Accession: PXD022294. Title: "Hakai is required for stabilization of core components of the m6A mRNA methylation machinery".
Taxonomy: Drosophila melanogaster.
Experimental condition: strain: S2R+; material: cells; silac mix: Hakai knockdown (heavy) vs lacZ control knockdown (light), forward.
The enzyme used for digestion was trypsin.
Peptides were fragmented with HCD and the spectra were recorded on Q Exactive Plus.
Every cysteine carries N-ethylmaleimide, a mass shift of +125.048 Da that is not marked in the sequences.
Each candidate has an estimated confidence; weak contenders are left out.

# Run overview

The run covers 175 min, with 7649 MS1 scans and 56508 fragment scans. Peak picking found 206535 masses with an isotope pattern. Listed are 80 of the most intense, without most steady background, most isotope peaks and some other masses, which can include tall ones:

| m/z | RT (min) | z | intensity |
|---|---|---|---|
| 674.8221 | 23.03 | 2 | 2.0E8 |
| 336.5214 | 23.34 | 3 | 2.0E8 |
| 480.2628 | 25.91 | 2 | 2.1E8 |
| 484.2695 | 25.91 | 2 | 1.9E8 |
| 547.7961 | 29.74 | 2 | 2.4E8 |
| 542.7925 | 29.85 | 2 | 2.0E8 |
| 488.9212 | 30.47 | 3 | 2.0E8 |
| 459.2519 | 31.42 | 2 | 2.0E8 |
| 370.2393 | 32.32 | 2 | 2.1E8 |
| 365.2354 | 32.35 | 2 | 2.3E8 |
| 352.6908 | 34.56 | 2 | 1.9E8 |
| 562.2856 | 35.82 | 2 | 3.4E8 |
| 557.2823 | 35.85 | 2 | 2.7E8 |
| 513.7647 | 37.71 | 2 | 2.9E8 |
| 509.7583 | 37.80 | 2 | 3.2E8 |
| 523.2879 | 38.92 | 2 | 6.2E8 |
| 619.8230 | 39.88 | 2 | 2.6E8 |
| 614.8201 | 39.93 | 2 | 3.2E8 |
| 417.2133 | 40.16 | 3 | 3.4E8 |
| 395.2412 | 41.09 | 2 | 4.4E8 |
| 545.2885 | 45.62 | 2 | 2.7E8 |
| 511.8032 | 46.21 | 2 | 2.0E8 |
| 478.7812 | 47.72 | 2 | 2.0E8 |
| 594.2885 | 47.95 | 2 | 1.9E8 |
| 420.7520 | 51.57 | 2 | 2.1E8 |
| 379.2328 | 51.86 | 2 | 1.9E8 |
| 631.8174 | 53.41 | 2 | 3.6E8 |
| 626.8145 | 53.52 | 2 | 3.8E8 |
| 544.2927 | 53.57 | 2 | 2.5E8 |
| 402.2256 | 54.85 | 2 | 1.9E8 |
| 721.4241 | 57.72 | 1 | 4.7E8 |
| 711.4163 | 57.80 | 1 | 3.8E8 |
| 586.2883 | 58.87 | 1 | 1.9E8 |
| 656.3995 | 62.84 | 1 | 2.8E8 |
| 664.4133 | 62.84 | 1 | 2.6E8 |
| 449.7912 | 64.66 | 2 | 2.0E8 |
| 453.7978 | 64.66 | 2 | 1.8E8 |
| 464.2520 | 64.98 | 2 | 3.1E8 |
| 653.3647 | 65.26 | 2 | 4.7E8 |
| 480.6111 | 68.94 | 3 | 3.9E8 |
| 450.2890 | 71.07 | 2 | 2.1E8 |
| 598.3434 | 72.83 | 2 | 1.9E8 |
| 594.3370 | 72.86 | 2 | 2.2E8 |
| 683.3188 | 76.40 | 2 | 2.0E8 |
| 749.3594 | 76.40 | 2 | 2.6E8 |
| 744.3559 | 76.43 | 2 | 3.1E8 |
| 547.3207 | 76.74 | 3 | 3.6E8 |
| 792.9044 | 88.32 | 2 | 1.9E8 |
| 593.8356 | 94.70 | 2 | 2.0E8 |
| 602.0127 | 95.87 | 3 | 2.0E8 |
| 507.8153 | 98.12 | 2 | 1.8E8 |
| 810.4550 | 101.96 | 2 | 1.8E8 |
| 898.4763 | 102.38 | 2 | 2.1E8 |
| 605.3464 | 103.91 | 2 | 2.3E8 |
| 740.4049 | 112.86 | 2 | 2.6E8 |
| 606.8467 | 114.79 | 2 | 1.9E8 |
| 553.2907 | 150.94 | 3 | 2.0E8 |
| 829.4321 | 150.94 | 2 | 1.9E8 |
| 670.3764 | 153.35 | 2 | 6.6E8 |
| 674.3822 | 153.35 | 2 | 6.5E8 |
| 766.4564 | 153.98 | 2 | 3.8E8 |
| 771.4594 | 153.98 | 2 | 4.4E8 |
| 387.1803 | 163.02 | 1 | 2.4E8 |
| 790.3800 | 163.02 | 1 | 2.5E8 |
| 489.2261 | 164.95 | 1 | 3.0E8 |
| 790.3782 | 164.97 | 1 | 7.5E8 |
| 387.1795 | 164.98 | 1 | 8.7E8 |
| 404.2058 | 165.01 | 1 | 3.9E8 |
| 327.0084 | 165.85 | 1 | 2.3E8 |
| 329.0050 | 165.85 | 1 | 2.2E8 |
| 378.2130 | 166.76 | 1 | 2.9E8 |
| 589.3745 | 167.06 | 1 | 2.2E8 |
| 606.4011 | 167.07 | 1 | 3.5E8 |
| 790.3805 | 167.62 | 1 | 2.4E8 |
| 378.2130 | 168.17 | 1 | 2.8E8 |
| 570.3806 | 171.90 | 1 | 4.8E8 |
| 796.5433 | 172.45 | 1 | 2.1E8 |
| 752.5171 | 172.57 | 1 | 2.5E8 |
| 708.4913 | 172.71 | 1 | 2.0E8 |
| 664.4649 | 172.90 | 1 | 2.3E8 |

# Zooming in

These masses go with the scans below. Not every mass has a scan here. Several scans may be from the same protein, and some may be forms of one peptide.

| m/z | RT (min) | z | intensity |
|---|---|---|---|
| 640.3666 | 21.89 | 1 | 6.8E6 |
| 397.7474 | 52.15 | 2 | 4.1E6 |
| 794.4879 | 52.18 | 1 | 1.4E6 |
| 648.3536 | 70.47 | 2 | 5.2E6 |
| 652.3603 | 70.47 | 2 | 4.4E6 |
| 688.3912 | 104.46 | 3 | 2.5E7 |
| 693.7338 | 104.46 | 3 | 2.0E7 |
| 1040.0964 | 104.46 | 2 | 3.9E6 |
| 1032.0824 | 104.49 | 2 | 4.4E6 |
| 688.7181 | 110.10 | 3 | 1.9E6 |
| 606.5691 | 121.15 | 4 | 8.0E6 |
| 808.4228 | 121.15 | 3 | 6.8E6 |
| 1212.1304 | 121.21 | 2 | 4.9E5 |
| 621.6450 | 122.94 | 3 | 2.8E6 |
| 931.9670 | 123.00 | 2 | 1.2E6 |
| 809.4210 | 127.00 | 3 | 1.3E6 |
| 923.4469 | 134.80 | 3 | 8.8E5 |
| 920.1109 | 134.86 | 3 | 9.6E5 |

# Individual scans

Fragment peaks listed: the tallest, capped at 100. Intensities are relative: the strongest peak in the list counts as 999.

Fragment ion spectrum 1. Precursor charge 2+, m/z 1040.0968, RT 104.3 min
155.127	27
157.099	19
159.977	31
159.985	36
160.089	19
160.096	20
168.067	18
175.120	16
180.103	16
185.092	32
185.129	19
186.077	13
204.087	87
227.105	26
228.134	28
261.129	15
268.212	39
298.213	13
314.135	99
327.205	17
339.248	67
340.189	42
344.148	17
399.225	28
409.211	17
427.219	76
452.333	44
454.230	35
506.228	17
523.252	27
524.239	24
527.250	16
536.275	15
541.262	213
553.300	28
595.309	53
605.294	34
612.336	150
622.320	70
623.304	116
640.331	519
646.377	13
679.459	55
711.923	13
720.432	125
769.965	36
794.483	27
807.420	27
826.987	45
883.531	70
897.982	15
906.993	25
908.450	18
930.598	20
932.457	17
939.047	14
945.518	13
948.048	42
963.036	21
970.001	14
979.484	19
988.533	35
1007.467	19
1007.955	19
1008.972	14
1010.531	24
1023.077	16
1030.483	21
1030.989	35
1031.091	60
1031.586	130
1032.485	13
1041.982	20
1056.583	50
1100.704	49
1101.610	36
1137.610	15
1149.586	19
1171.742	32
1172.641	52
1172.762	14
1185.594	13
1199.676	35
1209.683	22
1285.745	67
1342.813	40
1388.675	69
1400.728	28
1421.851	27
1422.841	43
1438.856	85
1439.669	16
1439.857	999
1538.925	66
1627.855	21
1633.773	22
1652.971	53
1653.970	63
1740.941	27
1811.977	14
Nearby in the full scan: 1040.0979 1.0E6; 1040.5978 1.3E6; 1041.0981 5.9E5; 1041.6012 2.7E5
Sequences that fit:
  SPELNVPGNAGLK[Label:13C(6)15N(2)]DQVLALK[Label:13C(6)15N(2)] (very strong, 99%)
From: Carboxylic ester hydrolase (alpha-Est7, Q9VIB5)
Ion assignments: {"y(1)": 155.127, "a(2)": 157.099, "b(2)": 185.092, "internal-LA": 185.129, "internal-PE": 227.105, "internal-LN": 228.134, "y(2)": 268.212, "internal-LAL": 298.213, "b(3)": 314.135, "internal-LNV": 327.205, "y(3)": 339.248, "internal-PEL": 340.189, "a(4)": 399.225, "b(4)-H2O": 409.211, "b(4)": 427.219, "y(4)": 452.333, "internal-PELN": 454.230, "b(5)-H2O": 523.252, "b(5)-NH3": 524.239, "b(5)": 541.262, "internal-PELNV": 553.300, "a(6)": 612.336, "b(6)-H2O": 622.320, "b(6)-NH3": 623.304, "b(6)": 640.331, "y(6)": 679.459, "y(14)-NH3^2": 711.923, "y(14)^2": 720.432, "y(15)^2": 769.965, "y(7)": 794.483, "y(16)^2": 826.987, "y(17)^2": 883.531, "b(18)-NH3^2": 897.982, "b(9)": 908.450, "y(8)": 930.598, "y(18)-H2O^2": 939.047, "y(18)^2": 948.048, "b(19)^2": 963.036, "b(10)": 979.484, "precursor-H2O^2": 1031.091, "precursor-NH3^2": 1031.586, "y(10)": 1100.704, "b(12)": 1149.586, "y(11)": 1171.742, "y(13)": 1342.813, "b(14)": 1400.728, "y(14)-H2O": 1421.851, "y(14)-NH3": 1422.841, "y(14)": 1439.857, "y(15)": 1538.925, "b(16)": 1627.855, "y(16)": 1652.971, "y(16) 13C": 1653.970, "b(17)": 1740.941, "b(18)": 1811.977}

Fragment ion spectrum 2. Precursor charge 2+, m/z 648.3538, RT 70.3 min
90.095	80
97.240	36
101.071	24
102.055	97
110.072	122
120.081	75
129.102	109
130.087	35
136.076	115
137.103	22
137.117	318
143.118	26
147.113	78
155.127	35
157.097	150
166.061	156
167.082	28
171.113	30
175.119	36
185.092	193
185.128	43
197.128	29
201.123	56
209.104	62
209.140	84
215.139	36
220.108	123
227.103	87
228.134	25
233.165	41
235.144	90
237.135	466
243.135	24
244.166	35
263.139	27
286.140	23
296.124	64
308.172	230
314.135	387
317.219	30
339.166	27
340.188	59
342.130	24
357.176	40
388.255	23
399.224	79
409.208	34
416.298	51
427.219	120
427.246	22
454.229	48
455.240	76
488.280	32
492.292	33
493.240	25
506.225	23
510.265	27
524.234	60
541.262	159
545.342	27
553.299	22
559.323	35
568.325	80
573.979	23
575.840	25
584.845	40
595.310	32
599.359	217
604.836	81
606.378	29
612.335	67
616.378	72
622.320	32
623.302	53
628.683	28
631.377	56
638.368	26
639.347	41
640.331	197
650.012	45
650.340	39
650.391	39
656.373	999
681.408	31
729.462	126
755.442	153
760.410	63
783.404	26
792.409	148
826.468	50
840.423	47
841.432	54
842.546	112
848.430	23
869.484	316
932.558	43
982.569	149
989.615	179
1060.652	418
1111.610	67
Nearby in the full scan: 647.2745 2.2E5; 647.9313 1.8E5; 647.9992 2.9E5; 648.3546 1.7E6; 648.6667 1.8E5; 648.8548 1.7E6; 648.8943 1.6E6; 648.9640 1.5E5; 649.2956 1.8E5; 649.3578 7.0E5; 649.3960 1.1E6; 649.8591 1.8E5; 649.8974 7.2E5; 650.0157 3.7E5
Relative to scan 1, the neutral mass is about 783.49 Da lighter. Recurring here: that scan's b(2), b(3), b(4), b(5) and b(6). Moved by the same mass: that scan's y(8) to 147.113 (y(1) here), y(10) to 317.219 (y(3) here), y(11) to 388.255 (y(4) here), y(13) to 559.323 (y(6) here), y(14) to 656.373 (y(7) here).
Sequences that fit:
  SPELNVPGNAGLK (very strong, 99%)
From: Carboxylic ester hydrolase (alpha-Est7, Q9VIB5)
Ion assignments: {"imm(E)": 102.055, "y(1)-H2O": 129.102, "y(1)-NH3": 130.087, "y(1)": 147.113, "a(2)": 157.097, "b(2)-H2O": 167.082, "b(2)": 185.092, "a(3)": 286.140, "b(3)-H2O": 296.124, "b(3)": 314.135, "y(3)": 317.219, "internal-ELN-H2O": 339.166, "internal-PEL": 340.188, "internal-ELN": 357.176, "y(4)": 388.255, "a(4)": 399.224, "b(4)-H2O": 409.208, "b(4)": 427.219, "internal-PELN": 454.229, "internal-PGNAGL": 510.265, "b(5)-NH3": 524.234, "b(5)": 541.262, "internal-PELNV": 553.299, "y(6)": 559.323, "y(12)^2": 604.836, "a(6)": 612.335, "b(6)-H2O": 622.320, "b(6)-NH3": 623.302, "precursor-H2O^2": 639.347, "b(6)": 640.331, "y(7)": 656.373, "y(8)": 755.442, "y(9)": 869.484, "y(10)": 982.569, "y(11)": 1111.610}
Probable second peptide in the scan: VHAFIIAELRK (2+), giving b(2) 237.135, b(3) 308.172, y(3) 416.298, b(4) 455.240, y(4) 545.342, b(5) 568.325, y(5) 616.378, b(6) 681.408, y(6) 729.462, y(7) 842.546, y(8) 989.615, y(9) 1060.652

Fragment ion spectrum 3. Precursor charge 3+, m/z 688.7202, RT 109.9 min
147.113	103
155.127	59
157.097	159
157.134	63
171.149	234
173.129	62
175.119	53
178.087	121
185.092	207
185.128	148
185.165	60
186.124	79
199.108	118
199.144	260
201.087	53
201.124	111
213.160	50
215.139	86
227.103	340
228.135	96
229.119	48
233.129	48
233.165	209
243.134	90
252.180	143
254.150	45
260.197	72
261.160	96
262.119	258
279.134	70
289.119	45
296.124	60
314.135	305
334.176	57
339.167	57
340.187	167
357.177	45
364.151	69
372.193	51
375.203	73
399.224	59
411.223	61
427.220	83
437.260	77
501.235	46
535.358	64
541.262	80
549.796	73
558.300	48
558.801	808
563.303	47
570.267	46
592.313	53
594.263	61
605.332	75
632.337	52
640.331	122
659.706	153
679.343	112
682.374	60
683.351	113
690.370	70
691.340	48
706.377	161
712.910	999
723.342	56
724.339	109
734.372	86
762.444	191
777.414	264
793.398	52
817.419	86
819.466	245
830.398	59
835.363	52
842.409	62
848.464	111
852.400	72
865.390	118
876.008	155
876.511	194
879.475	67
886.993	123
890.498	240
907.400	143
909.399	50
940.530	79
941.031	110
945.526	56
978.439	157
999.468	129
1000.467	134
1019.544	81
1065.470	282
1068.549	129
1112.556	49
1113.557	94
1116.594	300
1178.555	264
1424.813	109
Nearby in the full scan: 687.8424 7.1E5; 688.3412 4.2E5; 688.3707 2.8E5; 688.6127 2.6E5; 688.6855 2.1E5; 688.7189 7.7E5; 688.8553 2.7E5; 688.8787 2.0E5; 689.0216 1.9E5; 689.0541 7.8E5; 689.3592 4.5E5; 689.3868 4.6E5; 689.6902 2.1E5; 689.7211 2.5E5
Sequences that fit:
  SPELNVPGNAGLKDQ[Deamidated]VLALK (weak, 40%)
  SPELNVPGN[Deamidated]AGLKDQVLALK (weak, 40%)
Too few site-determining ions to place the modification firmly.
From: Carboxylic ester hydrolase (alpha-Est7, Q9VIB5)
Ion assignments (top candidate): {"y(1)": 147.113, "a(2)": 157.097, "b(2)": 185.092, "internal-VPG": 254.150, "y(2)": 260.197, "b(3)-H2O": 296.124, "b(3)": 314.135, "internal-ELN-H2O": 339.167, "internal-PEL": 340.187, "internal-ELN": 357.177, "a(4)": 399.224, "b(4)": 427.220, "b(5)": 541.262, "b(6)": 640.331, "y(19)^3": 659.706, "y(14)^2": 712.910, "y(15)^2": 762.444, "y(16)^2": 819.466, "y(17)^2": 876.008, "y(17)^2 13C": 876.511, "y(18)^2": 940.530, "y(18)^2 13C": 941.031, "y(14)": 1424.813}

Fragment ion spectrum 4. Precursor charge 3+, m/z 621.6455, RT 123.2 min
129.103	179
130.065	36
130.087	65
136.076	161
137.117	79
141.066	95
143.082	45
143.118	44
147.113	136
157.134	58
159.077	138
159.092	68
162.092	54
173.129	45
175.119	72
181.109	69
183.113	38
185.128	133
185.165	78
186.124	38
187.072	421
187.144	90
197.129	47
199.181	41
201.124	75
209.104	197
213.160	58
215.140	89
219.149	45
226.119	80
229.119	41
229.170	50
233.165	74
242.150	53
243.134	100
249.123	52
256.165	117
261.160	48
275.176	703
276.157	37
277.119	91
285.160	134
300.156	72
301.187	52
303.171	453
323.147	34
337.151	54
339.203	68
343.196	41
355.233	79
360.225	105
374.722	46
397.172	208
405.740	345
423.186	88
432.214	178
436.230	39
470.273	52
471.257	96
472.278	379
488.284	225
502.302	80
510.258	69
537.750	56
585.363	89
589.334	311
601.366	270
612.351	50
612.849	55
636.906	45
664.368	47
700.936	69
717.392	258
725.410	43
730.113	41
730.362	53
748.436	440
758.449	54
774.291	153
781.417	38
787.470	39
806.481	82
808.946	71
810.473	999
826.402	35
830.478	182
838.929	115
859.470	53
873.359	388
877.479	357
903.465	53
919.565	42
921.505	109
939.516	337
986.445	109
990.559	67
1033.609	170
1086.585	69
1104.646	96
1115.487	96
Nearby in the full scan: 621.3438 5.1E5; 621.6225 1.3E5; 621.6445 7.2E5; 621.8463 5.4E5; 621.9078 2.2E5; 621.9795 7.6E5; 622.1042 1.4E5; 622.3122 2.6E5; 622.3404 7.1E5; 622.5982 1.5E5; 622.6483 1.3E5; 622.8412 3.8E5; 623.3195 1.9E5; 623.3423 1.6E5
Sequences that fit:
  GEDNDKDVLEFLQNVK (very strong, 99%)
From: Carboxylic ester hydrolase (alpha-Est7, Q9VIB5)
Ion assignments: {"y(1)-H2O": 129.103, "y(1)-NH3": 130.087, "y(1)": 147.113, "a(2)": 159.077, "b(2)": 187.072, "y(5)^2": 301.187, "y(3)-NH3": 343.196, "y(3)": 360.225, "y(6)^2": 374.722, "y(4)-H2O": 470.273, "y(4)-NH3": 471.257, "y(4)": 488.284, "y(5)": 601.366, "y(6)": 748.436, "b(7)": 774.291, "y(13)^2": 781.417, "y(14)^2": 838.929, "y(7)-H2O": 859.470, "b(8)": 873.359, "y(7)": 877.479, "b(9)": 986.445, "y(8)": 990.559, "b(10)": 1115.487}

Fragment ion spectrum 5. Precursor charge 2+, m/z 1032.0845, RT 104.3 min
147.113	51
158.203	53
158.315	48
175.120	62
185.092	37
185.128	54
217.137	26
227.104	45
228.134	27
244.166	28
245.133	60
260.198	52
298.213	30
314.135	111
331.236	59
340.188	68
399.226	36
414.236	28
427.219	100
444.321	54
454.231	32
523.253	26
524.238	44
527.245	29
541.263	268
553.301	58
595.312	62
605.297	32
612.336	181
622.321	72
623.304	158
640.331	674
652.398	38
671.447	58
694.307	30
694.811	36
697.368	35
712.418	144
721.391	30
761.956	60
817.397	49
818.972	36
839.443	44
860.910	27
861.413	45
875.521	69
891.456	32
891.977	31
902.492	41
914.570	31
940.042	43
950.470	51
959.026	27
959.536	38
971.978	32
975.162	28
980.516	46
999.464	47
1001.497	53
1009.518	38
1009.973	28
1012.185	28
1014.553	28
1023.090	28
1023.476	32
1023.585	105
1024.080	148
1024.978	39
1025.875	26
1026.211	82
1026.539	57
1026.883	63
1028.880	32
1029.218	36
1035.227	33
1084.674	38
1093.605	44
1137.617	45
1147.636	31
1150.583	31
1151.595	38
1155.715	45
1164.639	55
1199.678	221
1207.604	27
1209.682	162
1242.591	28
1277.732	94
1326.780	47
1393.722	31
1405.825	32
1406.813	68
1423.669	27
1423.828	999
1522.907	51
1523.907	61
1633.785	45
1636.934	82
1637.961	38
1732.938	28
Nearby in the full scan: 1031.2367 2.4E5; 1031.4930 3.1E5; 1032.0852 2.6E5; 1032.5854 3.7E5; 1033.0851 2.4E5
Compared with scan 1, the neutral mass is about 16.02 Da lighter. The peaks in common include that scan's b(2), b(3), b(4), b(5) and b(6). Moved by the same mass: scan 1's y(8) to 914.570, y(10) to 1084.674, y(11) to 1155.715, y(13) to 1326.780, y(14) to 1423.828.
Sequences that fit:
  SPELNVPGNAGLKDQVLALK (very strong, 99%)
From: Carboxylic ester hydrolase (alpha-Est7, Q9VIB5)
Ion assignments: {"y(1)": 147.113, "b(2)": 185.092, "internal-LA": 185.128, "internal-PE": 227.104, "internal-LN": 228.134, "y(2)": 260.198, "internal-LAL": 298.213, "b(3)": 314.135, "y(3)": 331.236, "internal-PEL": 340.188, "a(4)": 399.226, "internal-GLKD": 414.236, "b(4)": 427.219, "y(4)": 444.321, "internal-PELN": 454.231, "b(5)-H2O": 523.253, "b(5)-NH3": 524.238, "b(5)": 541.263, "internal-PELNV": 553.301, "a(6)": 612.336, "b(6)-H2O": 622.321, "b(6)-NH3": 623.304, "b(6)": 640.331, "y(6)": 671.447, "y(14)^2": 712.418, "y(15)^2": 761.956, "y(16)^2": 818.972, "y(17)^2": 875.521, "b(18)^2": 902.492, "y(8)": 914.570, "y(18)^2": 940.042, "b(19)^2": 959.026, "b(19)^2 13C": 959.536, "precursor-H2O^2": 1023.090, "y(10)": 1084.674, "y(11)": 1155.715, "y(13)": 1326.780, "y(14)-H2O": 1405.825, "y(14)-NH3": 1406.813, "y(14)": 1423.828, "y(15)": 1522.907, "y(15) 13C": 1523.907, "y(16)": 1636.934, "b(17)": 1732.938}

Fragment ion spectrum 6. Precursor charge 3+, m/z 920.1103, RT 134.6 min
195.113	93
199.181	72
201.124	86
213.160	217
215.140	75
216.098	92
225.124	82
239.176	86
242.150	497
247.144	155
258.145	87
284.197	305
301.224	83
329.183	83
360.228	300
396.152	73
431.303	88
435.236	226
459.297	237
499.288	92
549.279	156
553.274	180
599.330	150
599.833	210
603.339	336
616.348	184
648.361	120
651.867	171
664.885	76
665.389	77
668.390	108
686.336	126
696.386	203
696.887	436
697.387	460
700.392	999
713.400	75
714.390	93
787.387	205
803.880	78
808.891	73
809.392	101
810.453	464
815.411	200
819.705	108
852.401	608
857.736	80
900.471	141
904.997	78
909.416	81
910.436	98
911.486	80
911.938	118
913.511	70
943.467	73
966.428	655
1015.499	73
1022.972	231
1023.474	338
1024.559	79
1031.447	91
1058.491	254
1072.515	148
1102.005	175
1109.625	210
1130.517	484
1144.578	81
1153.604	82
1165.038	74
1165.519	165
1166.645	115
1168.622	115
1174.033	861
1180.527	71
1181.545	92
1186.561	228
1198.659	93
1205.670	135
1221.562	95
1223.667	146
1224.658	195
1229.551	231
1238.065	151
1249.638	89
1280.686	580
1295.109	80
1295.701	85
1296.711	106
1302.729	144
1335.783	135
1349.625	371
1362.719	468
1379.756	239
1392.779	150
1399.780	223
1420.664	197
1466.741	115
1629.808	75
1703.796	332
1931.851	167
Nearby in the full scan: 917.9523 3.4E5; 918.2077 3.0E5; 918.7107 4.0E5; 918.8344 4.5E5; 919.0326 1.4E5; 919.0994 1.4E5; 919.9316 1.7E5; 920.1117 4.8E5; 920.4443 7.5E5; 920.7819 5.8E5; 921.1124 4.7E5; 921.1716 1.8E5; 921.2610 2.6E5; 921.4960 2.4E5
Sequences that fit:
  GILQSGSAICPWAYNGDITHNPYR (very strong, 99%)
From: Carboxylic ester hydrolase (alpha-Est7, Q9VIB5)
Ion assignments: {"internal-GSA": 216.098, "b(3)": 284.197, "internal-LQS": 329.183, "y(3)": 435.236, "b(5)": 499.288, "y(4)": 549.279, "y(5)": 686.336, "y(6)": 787.387, "y(13)^2": 803.880, "y(14)^2": 852.401, "y(7)": 900.471, "y(15)^2": 966.428, "y(8)": 1015.499, "y(16)^2": 1022.972, "y(16)^2 13C": 1023.474, "y(17)^2": 1058.491, "y(9)": 1072.515, "y(18)^2": 1102.005, "y(19)^2": 1130.517, "y(20)-H2O^2": 1165.038, "y(20)-NH3^2": 1165.519, "y(20)^2": 1174.033, "y(10)": 1186.561, "y(21)-NH3^2": 1229.551, "y(21)^2": 1238.065, "y(11)": 1349.625, "y(12)": 1420.664, "y(14)": 1703.796, "y(15)": 1931.851}

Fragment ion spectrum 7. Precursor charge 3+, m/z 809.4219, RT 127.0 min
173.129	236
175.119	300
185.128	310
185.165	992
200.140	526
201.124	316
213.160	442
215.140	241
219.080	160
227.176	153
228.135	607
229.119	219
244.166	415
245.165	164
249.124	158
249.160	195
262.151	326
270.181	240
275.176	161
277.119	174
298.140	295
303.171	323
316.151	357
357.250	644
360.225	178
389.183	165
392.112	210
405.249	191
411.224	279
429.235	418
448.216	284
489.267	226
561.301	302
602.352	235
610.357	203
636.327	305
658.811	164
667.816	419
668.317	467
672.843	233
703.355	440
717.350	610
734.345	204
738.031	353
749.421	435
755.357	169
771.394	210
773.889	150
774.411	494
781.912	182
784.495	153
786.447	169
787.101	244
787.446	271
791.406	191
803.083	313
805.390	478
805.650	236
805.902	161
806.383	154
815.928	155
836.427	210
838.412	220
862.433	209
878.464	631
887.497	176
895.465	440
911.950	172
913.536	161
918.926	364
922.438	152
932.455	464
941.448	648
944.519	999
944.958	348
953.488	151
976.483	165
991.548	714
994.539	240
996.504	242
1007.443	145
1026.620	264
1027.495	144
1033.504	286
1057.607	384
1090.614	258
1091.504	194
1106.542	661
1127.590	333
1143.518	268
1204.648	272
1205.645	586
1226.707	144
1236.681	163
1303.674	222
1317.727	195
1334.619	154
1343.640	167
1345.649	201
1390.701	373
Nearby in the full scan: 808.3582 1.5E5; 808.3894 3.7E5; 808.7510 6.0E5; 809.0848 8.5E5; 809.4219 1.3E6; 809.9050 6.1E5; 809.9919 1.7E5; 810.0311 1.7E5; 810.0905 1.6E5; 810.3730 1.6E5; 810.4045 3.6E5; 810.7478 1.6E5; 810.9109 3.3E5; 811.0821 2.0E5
Sequences that fit:
  LVGYKGEDNDKDVLEFLQ[Deamidated]NVK as its M+2 isotope (strong, 85%)
From: Carboxylic ester hydrolase (alpha-Est7, Q9VIB5)
Ion assignments: {"a(2)": 185.165, "b(2)": 213.160, "b(3)": 270.181, "y(3)": 360.225, "y(4)": 489.267, "y(5)": 602.352, "b(12)-H2O^2": 658.811, "b(12)^2": 667.816, "b(12)^2 13C": 668.317, "b(13)^2": 717.350, "y(19)^3": 738.031, "y(6)": 749.421, "b(14)^2": 773.889, "y(13)^2": 781.912, "b(15)^2": 838.412, "b(8)": 862.433, "y(7)": 878.464, "b(16)^2": 911.950, "y(16)^2": 932.455, "b(9)": 976.483, "y(8)": 991.548, "y(17)^2": 996.504, "y(9)": 1090.614, "b(10)": 1091.504, "y(19)^2": 1106.542, "y(10)": 1205.645, "b(12)": 1334.619}

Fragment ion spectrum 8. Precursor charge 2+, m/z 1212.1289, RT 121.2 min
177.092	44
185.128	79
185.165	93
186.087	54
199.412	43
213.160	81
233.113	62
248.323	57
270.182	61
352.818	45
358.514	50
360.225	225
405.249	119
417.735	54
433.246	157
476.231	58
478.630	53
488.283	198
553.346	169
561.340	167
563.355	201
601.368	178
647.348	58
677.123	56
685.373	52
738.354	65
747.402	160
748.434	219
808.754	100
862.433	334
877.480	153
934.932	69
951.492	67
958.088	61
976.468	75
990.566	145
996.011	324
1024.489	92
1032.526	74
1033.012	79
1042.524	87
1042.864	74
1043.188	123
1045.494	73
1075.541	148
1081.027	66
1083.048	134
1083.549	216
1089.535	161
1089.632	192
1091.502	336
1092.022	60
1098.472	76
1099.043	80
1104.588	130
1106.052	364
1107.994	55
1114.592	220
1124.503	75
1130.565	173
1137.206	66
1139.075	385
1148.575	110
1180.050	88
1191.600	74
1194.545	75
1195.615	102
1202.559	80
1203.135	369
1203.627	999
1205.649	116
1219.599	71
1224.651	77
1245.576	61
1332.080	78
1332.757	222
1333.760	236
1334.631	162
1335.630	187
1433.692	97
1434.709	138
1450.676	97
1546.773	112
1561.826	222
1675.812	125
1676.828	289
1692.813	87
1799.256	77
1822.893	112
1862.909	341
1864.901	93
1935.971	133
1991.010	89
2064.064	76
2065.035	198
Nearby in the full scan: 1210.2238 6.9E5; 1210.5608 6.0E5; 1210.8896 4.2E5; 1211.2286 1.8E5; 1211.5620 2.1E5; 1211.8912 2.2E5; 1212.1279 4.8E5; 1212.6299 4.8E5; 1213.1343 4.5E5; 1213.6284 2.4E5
Against scan 4, the neutral mass is about 560.33 Da heavier. Recurring here: scan 4's y(3), y(4), y(5), y(6), y(7) and y(8). Shifted by that mass: scan 4's b(2) to 747.402 (b(7) here), b(7) to 1334.631 (b(12) here), b(8) to 1433.692 (b(13) here), b(9) to 1546.773 (b(14) here), b(10) to 1675.812 (b(15) here).
Sequences that fit:
  LVGYKGEDNDKDVLEFLQNVK (very strong, 99%)
From: Carboxylic ester hydrolase (alpha-Est7, Q9VIB5)
Ion assignments: {"a(2)": 185.165, "b(2)": 213.160, "b(3)": 270.182, "y(3)": 360.225, "a(4)": 405.249, "b(4)": 433.246, "y(4)": 488.283, "b(5)": 561.340, "y(5)": 601.368, "b(7)": 747.402, "y(6)": 748.434, "b(8)": 862.433, "y(7)": 877.480, "b(9)": 976.468, "y(8)": 990.566, "y(17)^2": 996.011, "b(18)^2": 1032.526, "b(19)-NH3^2": 1081.027, "b(19)^2": 1089.535, "y(9)": 1089.632, "b(10)": 1091.502, "y(19)^2": 1106.052, "b(20)-NH3^2": 1130.565, "b(20)^2": 1139.075, "a(11)": 1191.600, "b(11)-NH3": 1202.559, "precursor-H2O^2": 1203.135, "precursor-NH3^2": 1203.627, "b(11)": 1219.599, "y(11)": 1332.757, "y(11) 13C": 1333.760, "b(12)": 1334.631, "b(12) 13C": 1335.630, "b(13)": 1433.692, "b(14)": 1546.773, "y(13)": 1561.826, "b(15)": 1675.812, "b(16)": 1822.893, "y(16)": 1862.909, "b(17)": 1935.971, "y(17)": 1991.010}

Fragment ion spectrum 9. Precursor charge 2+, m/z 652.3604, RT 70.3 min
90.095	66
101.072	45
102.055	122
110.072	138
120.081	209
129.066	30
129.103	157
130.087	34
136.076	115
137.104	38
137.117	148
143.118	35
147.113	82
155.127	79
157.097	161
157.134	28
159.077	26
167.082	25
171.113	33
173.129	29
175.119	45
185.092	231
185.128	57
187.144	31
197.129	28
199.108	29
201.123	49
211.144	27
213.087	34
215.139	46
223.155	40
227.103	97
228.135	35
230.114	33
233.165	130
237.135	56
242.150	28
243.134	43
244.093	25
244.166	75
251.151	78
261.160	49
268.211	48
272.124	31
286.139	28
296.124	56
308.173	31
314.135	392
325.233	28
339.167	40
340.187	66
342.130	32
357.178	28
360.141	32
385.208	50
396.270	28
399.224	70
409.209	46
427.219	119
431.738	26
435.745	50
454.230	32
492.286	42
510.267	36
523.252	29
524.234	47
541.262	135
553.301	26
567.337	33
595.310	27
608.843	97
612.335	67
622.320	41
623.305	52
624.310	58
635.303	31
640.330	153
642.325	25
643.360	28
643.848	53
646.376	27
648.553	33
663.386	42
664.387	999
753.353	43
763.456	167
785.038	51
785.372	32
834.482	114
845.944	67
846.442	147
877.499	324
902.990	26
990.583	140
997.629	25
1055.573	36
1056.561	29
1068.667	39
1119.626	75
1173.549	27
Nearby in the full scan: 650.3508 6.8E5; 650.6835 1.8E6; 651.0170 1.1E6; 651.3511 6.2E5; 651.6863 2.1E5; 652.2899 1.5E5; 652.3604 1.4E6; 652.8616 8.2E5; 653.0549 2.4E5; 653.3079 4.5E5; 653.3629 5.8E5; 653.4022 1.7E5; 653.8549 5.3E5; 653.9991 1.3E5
Against scan 2, this peptide measures about 8.01 Da heavier. The peaks in common include scan 2's b(2), b(3), b(4), b(5) and b(6). Shifted by that mass: that scan's y(1) to 155.127, y(3) to 325.233, y(4) to 396.270, y(6) to 567.337, y(7) to 664.387.
Sequences that fit:
  SPELNVPGNAGLK[Label:13C(6)15N(2)] (very strong, 99%)
From: Carboxylic ester hydrolase (alpha-Est7, Q9VIB5)
Ion assignments: {"internal-AG-CO": 101.072, "imm(E)": 102.055, "internal-AG": 129.066, "y(1)-H2O": 137.117, "internal-GL-CO": 143.118, "y(1)": 155.127, "a(2)": 157.097, "b(2)-H2O": 167.082, "internal-GL": 171.113, "b(2)": 185.092, "internal-VP": 197.129, "internal-PE-CO": 199.108, "internal-EL-CO": 215.139, "internal-PE": 227.103, "internal-LN": 228.135, "internal-AGL": 242.150, "internal-EL": 243.134, "y(2)": 268.211, "a(3)": 286.139, "b(3)-H2O": 296.124, "b(3)": 314.135, "y(3)": 325.233, "internal-ELN-H2O": 339.167, "internal-PEL": 340.187, "internal-ELN": 357.178, "y(4)": 396.270, "a(4)": 399.224, "b(4)-H2O": 409.209, "b(4)": 427.219, "internal-PELN": 454.230, "internal-PGNAGL": 510.267, "b(5)-H2O": 523.252, "b(5)-NH3": 524.234, "b(5)": 541.262, "internal-PELNV": 553.301, "y(6)": 567.337, "y(12)^2": 608.843, "a(6)": 612.335, "b(6)-H2O": 622.320, "b(6)-NH3": 623.305, "b(6)": 640.330, "precursor-H2O^2": 643.360, "precursor-NH3^2": 643.848, "y(7)": 664.387, "y(8)": 763.456, "y(9)": 877.499, "y(10)": 990.583, "y(11)": 1119.626}

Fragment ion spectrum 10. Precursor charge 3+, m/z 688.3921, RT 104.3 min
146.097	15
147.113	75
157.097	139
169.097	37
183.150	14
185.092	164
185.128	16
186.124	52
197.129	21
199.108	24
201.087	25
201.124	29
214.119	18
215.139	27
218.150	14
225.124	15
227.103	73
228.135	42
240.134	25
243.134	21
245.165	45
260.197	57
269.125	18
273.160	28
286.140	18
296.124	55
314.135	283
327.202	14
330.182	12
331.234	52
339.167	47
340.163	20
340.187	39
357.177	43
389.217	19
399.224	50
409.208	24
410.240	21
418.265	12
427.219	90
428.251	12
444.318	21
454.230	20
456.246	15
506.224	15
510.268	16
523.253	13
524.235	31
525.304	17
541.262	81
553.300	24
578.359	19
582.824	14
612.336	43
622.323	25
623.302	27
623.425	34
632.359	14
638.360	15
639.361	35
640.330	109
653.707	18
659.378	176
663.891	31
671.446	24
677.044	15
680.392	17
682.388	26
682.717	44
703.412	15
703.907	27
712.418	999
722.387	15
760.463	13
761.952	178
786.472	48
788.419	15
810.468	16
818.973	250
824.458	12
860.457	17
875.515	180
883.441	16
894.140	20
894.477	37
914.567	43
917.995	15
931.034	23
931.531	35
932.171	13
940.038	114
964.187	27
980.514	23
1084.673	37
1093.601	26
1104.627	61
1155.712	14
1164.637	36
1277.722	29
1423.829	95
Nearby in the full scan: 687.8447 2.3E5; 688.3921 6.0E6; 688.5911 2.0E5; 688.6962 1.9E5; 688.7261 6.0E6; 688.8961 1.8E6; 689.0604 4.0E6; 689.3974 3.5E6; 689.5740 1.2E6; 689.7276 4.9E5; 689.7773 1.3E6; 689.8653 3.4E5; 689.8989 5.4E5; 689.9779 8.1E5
Same neutral mass as scan 5, at another charge and at about the same time. Shared peaks include scan 5's y(10), y(11), y(14), y(14)^2, y(15)^2, y(16)^2, y(17)^2 and y(18)^2.
Sequences that fit:
  SPELNVPGNAGLKDQVLALK (very strong, 99%)
From: Carboxylic ester hydrolase (alpha-Est7, Q9VIB5)
Ion assignments: {"y(1)": 147.113, "a(2)": 157.097, "b(2)": 185.092, "internal-LA": 185.128, "internal-NV-CO": 186.124, "internal-VP": 197.129, "internal-PE-CO": 199.108, "internal-NV": 214.119, "internal-EL-CO": 215.139, "internal-EL-H2O": 225.124, "internal-PE": 227.103, "internal-LN": 228.135, "internal-EL": 243.134, "y(2)": 260.197, "internal-PGN": 269.125, "a(3)": 286.140, "b(3)-H2O": 296.124, "b(3)": 314.135, "internal-LNV": 327.202, "y(3)": 331.234, "internal-ELN-H2O": 339.167, "internal-PGNA": 340.163, "internal-PEL": 340.187, "internal-ELN": 357.177, "a(4)": 399.224, "b(4)-H2O": 409.208, "b(4)": 427.219, "y(4)": 444.318, "internal-PELN": 454.230, "internal-ELNV": 456.246, "internal-PGNAGL": 510.268, "b(5)-H2O": 523.253, "b(5)-NH3": 524.235, "b(5)": 541.262, "internal-PELNV": 553.300, "y(11)^2": 578.359, "a(6)": 612.336, "b(6)-H2O": 622.323, "b(6)-NH3": 623.302, "b(6)": 640.330, "y(19)^3": 659.378, "y(13)^2": 663.891, "y(6)": 671.446, "precursor-H2O^3": 682.388, "precursor-NH3^3": 682.717, "y(14)-H2O^2": 703.412, "y(14)-NH3^2": 703.907, "y(14)^2": 712.418, "y(15)^2": 761.952, "y(7)": 786.472, "y(16)-NH3^2": 810.468, "y(16)^2": 818.973, "y(17)^2": 875.515, "y(8)": 914.567, "y(18)-H2O^2": 931.034, "y(18)-NH3^2": 931.531, "y(18)^2": 940.038, "y(10)": 1084.673, "y(11)": 1155.712, "y(14)": 1423.829}

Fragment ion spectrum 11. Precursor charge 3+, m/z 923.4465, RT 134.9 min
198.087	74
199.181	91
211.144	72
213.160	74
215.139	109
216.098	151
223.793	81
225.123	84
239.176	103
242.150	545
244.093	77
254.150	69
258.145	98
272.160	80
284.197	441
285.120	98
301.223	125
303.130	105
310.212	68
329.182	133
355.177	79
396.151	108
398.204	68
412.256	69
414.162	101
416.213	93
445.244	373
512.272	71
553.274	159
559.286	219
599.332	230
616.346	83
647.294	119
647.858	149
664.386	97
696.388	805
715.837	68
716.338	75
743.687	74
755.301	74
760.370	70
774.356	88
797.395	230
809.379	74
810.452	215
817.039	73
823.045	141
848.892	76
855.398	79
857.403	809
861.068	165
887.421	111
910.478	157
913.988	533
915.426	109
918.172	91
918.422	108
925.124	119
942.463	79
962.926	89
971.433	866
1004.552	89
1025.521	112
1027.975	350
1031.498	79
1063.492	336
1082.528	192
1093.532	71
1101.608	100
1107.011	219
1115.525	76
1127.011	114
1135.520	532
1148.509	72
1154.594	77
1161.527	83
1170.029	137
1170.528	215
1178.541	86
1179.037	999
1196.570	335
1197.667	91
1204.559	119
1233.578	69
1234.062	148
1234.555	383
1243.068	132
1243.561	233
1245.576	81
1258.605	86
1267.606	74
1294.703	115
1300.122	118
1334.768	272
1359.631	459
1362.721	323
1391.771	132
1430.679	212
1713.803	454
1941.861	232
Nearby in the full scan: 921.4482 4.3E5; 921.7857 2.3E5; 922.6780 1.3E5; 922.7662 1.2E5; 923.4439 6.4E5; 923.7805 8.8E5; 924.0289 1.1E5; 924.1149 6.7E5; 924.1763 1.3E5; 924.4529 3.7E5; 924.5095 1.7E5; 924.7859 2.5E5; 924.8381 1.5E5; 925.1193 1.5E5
Compared with scan 6, the neutral mass is about 10.01 Da heavier. Shared peaks include that scan's b(3). Shifted by that mass: that scan's y(3) to 445.244, y(4) to 559.286, y(6) to 797.395, y(7) to 910.478, y(9) to 1082.528.
Sequences that fit:
  GILQSGSAICPWAYNGDITHNPYR[Label:13C(6)15N(4)] (very strong, 99%)
From: Carboxylic ester hydrolase (alpha-Est7, Q9VIB5)
Ion assignments: {"internal-QS-H2O": 198.087, "internal-IT": 215.139, "internal-QS": 216.098, "internal-LQ": 242.150, "internal-SAI-H2O": 254.150, "internal-SAI": 272.160, "b(3)": 284.197, "internal-SGSA": 303.130, "internal-LQS": 329.182, "internal-PWA": 355.177, "b(4)": 412.256, "y(3)": 445.244, "y(4)": 559.286, "y(12)^2": 715.837, "y(12)^2 13C": 716.338, "y(6)": 797.395, "y(14)-NH3^2": 848.892, "y(14)^2": 857.403, "y(7)": 910.478, "y(15)-NH3^2": 962.926, "y(15)^2": 971.433, "y(16)^2": 1027.975, "y(17)^2": 1063.492, "y(9)": 1082.528, "y(18)^2": 1107.011, "y(19)-NH3^2": 1127.011, "y(19)^2": 1135.520, "y(20)-H2O^2": 1170.029, "y(20)-NH3^2": 1170.528, "y(20)^2": 1179.037, "y(10)": 1196.570, "y(21)-H2O^2": 1234.062, "y(21)-NH3^2": 1234.555, "y(21)^2": 1243.068, "y(21)^2 13C": 1243.561, "y(11)": 1359.631, "y(12)": 1430.679, "y(14)": 1713.803, "y(15)": 1941.861}

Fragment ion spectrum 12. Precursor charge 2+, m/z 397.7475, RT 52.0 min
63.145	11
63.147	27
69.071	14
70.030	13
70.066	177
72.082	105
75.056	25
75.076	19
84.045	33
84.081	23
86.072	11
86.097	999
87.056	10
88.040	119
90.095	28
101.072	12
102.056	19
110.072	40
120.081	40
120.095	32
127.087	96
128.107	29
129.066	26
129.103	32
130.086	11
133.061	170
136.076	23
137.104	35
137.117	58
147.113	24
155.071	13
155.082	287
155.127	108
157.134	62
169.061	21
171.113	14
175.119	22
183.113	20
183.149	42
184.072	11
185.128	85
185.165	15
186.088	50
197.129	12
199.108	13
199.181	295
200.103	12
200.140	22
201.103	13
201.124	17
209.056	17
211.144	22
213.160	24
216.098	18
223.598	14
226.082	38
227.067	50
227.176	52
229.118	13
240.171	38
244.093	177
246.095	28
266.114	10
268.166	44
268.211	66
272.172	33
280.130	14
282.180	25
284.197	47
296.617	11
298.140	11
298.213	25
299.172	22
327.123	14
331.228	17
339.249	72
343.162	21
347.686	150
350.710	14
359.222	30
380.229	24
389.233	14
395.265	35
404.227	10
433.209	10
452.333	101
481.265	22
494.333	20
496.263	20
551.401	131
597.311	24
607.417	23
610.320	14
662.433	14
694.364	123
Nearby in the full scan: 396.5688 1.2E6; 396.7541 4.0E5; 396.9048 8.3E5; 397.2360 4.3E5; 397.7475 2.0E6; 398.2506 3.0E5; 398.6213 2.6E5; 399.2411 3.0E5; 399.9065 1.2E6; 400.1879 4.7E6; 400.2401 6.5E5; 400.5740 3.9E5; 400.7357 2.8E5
Relative to scan 1, this peptide measures about 1284.70 Da lighter. Recurring here: scan 1's y(1), y(2), y(3) and y(4). Shifted by that mass: that scan's b(16) to 343.162 (b(3) here).
Sequences that fit:
  DQVLALK[Label:13C(6)15N(2)] (very strong, 99%)
From: Carboxylic ester hydrolase (alpha-Est7, Q9VIB5)
Ion assignments: {"imm(V)": 72.082, "imm(Q-NH3)": 84.045, "imm(L/I)": 86.097, "a(1)": 88.040, "imm(Q)": 101.072, "y(1)-H2O": 137.117, "y(1)": 155.127, "a(2)": 216.098, "b(2)-H2O": 226.082, "b(2)-NH3": 227.067, "b(2)": 244.093, "y(2)": 268.211, "internal-VLA": 284.197, "internal-LAL": 298.213, "y(3)": 339.249, "b(3)": 343.162, "precursor-NH3^2": 389.233, "y(4)": 452.333, "y(5)": 551.401, "y(6)-NH3": 662.433}

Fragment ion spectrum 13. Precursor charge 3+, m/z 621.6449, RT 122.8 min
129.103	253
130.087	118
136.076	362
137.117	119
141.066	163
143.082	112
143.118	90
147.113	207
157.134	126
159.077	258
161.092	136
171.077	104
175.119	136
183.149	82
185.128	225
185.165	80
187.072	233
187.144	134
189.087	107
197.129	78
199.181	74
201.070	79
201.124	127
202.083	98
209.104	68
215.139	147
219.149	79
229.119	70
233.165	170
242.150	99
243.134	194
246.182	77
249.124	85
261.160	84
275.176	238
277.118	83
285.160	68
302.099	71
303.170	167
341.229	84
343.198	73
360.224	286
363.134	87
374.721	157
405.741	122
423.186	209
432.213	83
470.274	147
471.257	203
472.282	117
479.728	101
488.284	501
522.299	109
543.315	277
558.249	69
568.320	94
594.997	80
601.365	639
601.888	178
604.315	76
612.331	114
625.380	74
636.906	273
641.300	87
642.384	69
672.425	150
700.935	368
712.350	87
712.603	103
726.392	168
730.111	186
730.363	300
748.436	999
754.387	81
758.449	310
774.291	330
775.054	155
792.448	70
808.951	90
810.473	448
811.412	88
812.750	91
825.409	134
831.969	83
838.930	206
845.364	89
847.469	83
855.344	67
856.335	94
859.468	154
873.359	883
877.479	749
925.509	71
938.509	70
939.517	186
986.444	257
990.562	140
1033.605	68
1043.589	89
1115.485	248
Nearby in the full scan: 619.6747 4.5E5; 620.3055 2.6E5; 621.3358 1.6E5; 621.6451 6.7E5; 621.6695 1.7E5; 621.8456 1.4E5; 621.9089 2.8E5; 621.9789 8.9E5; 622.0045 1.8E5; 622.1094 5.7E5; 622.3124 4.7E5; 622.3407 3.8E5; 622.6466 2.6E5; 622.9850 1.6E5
Same precursor as scan 4 and at about the same time. Shared peaks include that scan's y(3), y(4), y(5), y(6), y(6)^2, y(7), y(8) and y(14)^2.
Sequences that fit:
  GEDNDKDVLEFLQNVK (very strong, 99%)
From: Carboxylic ester hydrolase (alpha-Est7, Q9VIB5)
Ion assignments: {"y(1)-H2O": 129.103, "y(1)-NH3": 130.087, "y(1)": 147.113, "a(2)": 159.077, "b(2)": 187.072, "internal-LE-CO": 215.139, "internal-FL-CO": 233.165, "internal-LQ": 242.150, "internal-LE": 243.134, "y(2)": 246.182, "internal-EF-CO": 249.124, "internal-FL": 261.160, "internal-EF": 277.118, "b(3)": 302.099, "y(3)-NH3": 343.198, "y(3)": 360.224, "y(6)^2": 374.721, "y(4)-H2O": 470.274, "y(4)-NH3": 471.257, "y(4)": 488.284, "b(10)^2": 558.249, "y(5)": 601.365, "y(6)": 748.436, "b(7)": 774.291, "y(14)^2": 838.930, "a(8)": 845.364, "b(8)-H2O": 855.344, "b(8)-NH3": 856.335, "y(7)-H2O": 859.468, "b(8)": 873.359, "y(7)": 877.479, "b(9)": 986.444, "y(8)": 990.562, "b(10)": 1115.485}

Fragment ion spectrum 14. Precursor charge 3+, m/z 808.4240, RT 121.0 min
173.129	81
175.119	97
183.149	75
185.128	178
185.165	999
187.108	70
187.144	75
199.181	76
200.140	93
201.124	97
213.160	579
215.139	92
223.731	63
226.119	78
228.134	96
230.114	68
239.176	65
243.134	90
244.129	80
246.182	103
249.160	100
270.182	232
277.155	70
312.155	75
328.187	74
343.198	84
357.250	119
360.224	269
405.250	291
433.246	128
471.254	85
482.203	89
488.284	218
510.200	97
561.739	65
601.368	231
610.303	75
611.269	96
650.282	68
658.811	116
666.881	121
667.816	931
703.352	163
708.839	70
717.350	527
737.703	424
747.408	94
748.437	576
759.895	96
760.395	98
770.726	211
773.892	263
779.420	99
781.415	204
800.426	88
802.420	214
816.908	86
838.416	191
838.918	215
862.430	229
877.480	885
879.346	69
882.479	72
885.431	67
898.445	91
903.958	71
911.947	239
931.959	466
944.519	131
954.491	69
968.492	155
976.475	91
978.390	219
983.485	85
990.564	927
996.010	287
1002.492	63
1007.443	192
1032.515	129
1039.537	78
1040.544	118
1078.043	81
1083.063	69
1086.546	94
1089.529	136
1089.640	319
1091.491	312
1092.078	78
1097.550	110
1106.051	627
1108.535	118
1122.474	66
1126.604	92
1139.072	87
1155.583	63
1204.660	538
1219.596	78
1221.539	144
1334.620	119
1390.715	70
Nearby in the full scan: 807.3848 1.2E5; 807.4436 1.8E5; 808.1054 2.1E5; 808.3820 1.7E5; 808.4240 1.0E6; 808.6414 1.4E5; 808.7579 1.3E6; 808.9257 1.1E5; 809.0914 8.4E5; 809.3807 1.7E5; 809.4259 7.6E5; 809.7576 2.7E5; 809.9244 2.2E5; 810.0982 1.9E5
The same neutral mass as scan 8, at another charge and at about the same time. Recurring here: that scan's y(4), y(5), y(6), y(7), y(8), y(9), y(17)^2 and y(19)^2.
Sequences that fit:
  LVGYKGEDNDKDVLEFLQNVK (very strong, 99%)
From: Carboxylic ester hydrolase (alpha-Est7, Q9VIB5)
Ion assignments: {"a(2)": 185.165, "b(2)": 213.160, "internal-LE-CO": 215.139, "internal-LE": 243.134, "internal-DK": 244.129, "y(2)": 246.182, "b(3)": 270.182, "internal-DVL": 328.187, "y(3)-NH3": 343.198, "y(3)": 360.224, "a(4)": 405.250, "b(4)": 433.246, "y(4)-NH3": 471.254, "y(4)": 488.284, "y(5)": 601.368, "b(11)^2": 610.303, "b(12)-H2O^2": 658.811, "y(11)^2": 666.881, "b(12)^2": 667.816, "b(13)-NH3^2": 708.839, "b(13)^2": 717.350, "y(19)^3": 737.703, "b(7)": 747.408, "y(6)": 748.437, "y(20)^3": 770.726, "b(14)^2": 773.892, "y(13)^2": 781.415, "precursor-H2O^3": 802.420, "b(15)^2": 838.416, "b(15)^2 13C": 838.918, "b(8)": 862.430, "y(7)": 877.480, "b(16)^2": 911.947, "y(16)^2": 931.959, "b(17)^2": 968.492, "b(9)": 976.475, "y(8)": 990.564, "y(17)^2": 996.010, "b(18)^2": 1032.515, "y(9)": 1089.640, "y(19)^2": 1106.051, "b(20)^2": 1139.072, "y(20)^2": 1155.583, "y(10)": 1204.660, "b(11)": 1219.596, "b(12)": 1334.620}

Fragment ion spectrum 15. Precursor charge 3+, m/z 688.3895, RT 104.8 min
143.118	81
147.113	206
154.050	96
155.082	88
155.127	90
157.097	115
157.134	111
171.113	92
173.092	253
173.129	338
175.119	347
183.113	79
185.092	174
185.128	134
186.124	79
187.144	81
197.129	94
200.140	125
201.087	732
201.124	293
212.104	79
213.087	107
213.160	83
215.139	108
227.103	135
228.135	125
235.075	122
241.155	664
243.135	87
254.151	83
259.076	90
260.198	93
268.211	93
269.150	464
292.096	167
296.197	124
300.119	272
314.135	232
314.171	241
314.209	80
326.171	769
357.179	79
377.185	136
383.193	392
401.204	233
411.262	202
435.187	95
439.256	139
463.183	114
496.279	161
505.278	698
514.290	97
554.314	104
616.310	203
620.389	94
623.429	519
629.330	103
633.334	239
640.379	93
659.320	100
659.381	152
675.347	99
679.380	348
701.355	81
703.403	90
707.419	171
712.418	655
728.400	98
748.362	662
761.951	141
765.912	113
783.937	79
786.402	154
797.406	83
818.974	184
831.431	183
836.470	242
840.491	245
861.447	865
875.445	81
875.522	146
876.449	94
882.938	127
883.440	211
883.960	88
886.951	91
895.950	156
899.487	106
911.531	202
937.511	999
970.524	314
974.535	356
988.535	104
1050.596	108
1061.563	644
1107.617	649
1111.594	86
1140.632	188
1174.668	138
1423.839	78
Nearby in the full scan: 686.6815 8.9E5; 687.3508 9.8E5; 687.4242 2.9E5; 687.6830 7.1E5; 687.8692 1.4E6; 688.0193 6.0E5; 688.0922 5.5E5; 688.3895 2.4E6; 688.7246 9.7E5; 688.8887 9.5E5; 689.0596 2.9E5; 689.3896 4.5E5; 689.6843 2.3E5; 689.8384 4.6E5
Same neutral mass as scan 5, at another charge. Shared peaks include that scan's b(3), y(1), y(2), y(14), y(14)^2, y(15)^2, y(16)^2 and y(17)^2.
Sequences that fit:
  SPELNVPGNAGLKDQVLALK (strong, 90%)
From: Carboxylic ester hydrolase (alpha-Est7, Q9VIB5)
Ion assignments: {"y(1)": 147.113, "a(2)": 157.097, "b(2)": 185.092, "y(2)": 260.198, "b(3)": 314.135, "y(3)-NH3": 314.209, "y(19)^3": 659.381, "y(14)^2": 712.418, "y(15)^2": 761.951, "y(16)^2": 818.974, "y(17)^2": 875.522, "y(14)": 1423.839}

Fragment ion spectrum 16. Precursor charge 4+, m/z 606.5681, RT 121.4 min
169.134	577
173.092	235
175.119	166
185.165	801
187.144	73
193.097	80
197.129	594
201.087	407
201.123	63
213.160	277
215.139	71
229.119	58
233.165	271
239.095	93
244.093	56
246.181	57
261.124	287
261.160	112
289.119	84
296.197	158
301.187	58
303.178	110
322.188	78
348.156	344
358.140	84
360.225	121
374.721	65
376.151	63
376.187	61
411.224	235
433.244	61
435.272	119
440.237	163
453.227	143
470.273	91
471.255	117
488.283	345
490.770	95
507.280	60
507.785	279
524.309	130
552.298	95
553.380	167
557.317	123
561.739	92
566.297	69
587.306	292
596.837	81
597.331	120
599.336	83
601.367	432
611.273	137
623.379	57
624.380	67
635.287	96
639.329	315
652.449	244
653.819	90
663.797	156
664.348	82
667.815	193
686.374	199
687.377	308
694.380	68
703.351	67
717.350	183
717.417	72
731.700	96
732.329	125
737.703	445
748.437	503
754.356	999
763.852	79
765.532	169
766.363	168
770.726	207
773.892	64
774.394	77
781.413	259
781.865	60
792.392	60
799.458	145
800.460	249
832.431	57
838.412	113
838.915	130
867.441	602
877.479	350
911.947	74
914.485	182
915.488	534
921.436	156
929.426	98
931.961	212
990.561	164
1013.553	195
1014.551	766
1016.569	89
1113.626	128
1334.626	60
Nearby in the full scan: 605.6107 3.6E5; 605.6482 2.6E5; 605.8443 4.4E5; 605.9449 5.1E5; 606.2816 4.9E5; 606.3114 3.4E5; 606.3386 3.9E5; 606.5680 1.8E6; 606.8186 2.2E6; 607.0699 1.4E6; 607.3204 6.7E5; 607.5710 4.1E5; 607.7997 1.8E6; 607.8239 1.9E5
Same neutral mass as scan 8, at another charge and at about the same time. Recurring here: scan 8's b(4), b(12), y(3), y(4), y(5), y(6), y(7) and y(8).
Sequences that fit:
  LVGYKGEDNDKDVLEFLQNVK (very strong, 99%)
From: Carboxylic ester hydrolase (alpha-Est7, Q9VIB5)
Ion assignments: {"a(2)": 185.165, "b(2)": 213.160, "y(2)": 246.181, "y(5)^2": 301.187, "y(3)": 360.225, "y(6)^2": 374.721, "b(4)": 433.244, "y(4)-H2O": 470.273, "y(4)-NH3": 471.255, "y(4)": 488.283, "y(5)": 601.367, "y(17)^3": 664.348, "b(12)^2": 667.815, "b(13)^2": 717.350, "y(19)^3": 737.703, "y(6)": 748.437, "y(20)^3": 770.726, "b(14)^2": 773.892, "b(14)^2 13C": 774.394, "y(13)^2": 781.413, "b(15)^2": 838.412, "b(15)^2 13C": 838.915, "y(7)": 877.479, "b(16)^2": 911.947, "y(16)^2": 931.961, "y(8)": 990.561, "b(12)": 1334.626}

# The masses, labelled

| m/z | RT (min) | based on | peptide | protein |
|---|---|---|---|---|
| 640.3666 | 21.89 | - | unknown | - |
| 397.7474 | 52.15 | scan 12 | DQVLALK[Label:13C(6)15N(2)] | alpha-Est7 |
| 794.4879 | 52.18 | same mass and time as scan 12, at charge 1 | DQVLALK[Label:13C(6)15N(2)] | alpha-Est7 |
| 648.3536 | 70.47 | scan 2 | SPELNVPGNAGLK | alpha-Est7 |
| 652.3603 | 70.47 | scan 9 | SPELNVPGNAGLK[Label:13C(6)15N(2)] | alpha-Est7 |
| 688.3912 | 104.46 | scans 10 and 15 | SPELNVPGNAGLKDQVLALK | alpha-Est7 |
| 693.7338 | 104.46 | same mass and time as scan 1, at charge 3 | SPELNVPGNAGLK[Label:13C(6)15N(2)]DQVLALK[Label:13C(6)15N(2)] | alpha-Est7 |
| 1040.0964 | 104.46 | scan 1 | SPELNVPGNAGLK[Label:13C(6)15N(2)]DQVLALK[Label:13C(6)15N(2)] | alpha-Est7 |
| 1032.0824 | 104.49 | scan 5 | SPELNVPGNAGLKDQVLALK | alpha-Est7 |
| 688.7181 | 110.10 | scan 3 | SPELNVPGNAGLKDQ[Deamidated]VLALK (site uncertain) | alpha-Est7 |
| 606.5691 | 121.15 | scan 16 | LVGYKGEDNDKDVLEFLQNVK | alpha-Est7 |
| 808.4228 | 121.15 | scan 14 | LVGYKGEDNDKDVLEFLQNVK | alpha-Est7 |
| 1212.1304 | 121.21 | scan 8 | LVGYKGEDNDKDVLEFLQNVK | alpha-Est7 |
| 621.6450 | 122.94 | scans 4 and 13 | GEDNDKDVLEFLQNVK | alpha-Est7 |
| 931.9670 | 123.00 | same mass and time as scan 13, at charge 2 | GEDNDKDVLEFLQNVK | alpha-Est7 |
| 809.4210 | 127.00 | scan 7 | LVGYKGEDNDKDVLEFLQ[Deamidated]NVK as its M+2 isotope | alpha-Est7 |
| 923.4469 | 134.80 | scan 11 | GILQSGSAICPWAYNGDITHNPYR[Label:13C(6)15N(4)] | alpha-Est7 |
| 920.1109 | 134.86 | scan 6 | GILQSGSAICPWAYNGDITHNPYR | alpha-Est7 |

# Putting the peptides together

- Scans 1, 2, 3, 4, 5, 6, 7, 8, 9, 10, 11, 12, 13, 14, 15 and 16: 6 peptides of Carboxylic ester hydrolase (alpha-Est7, Q9VIB5). These scans cover residues 177-196, 240-263 and 267-287 of its 572 residues.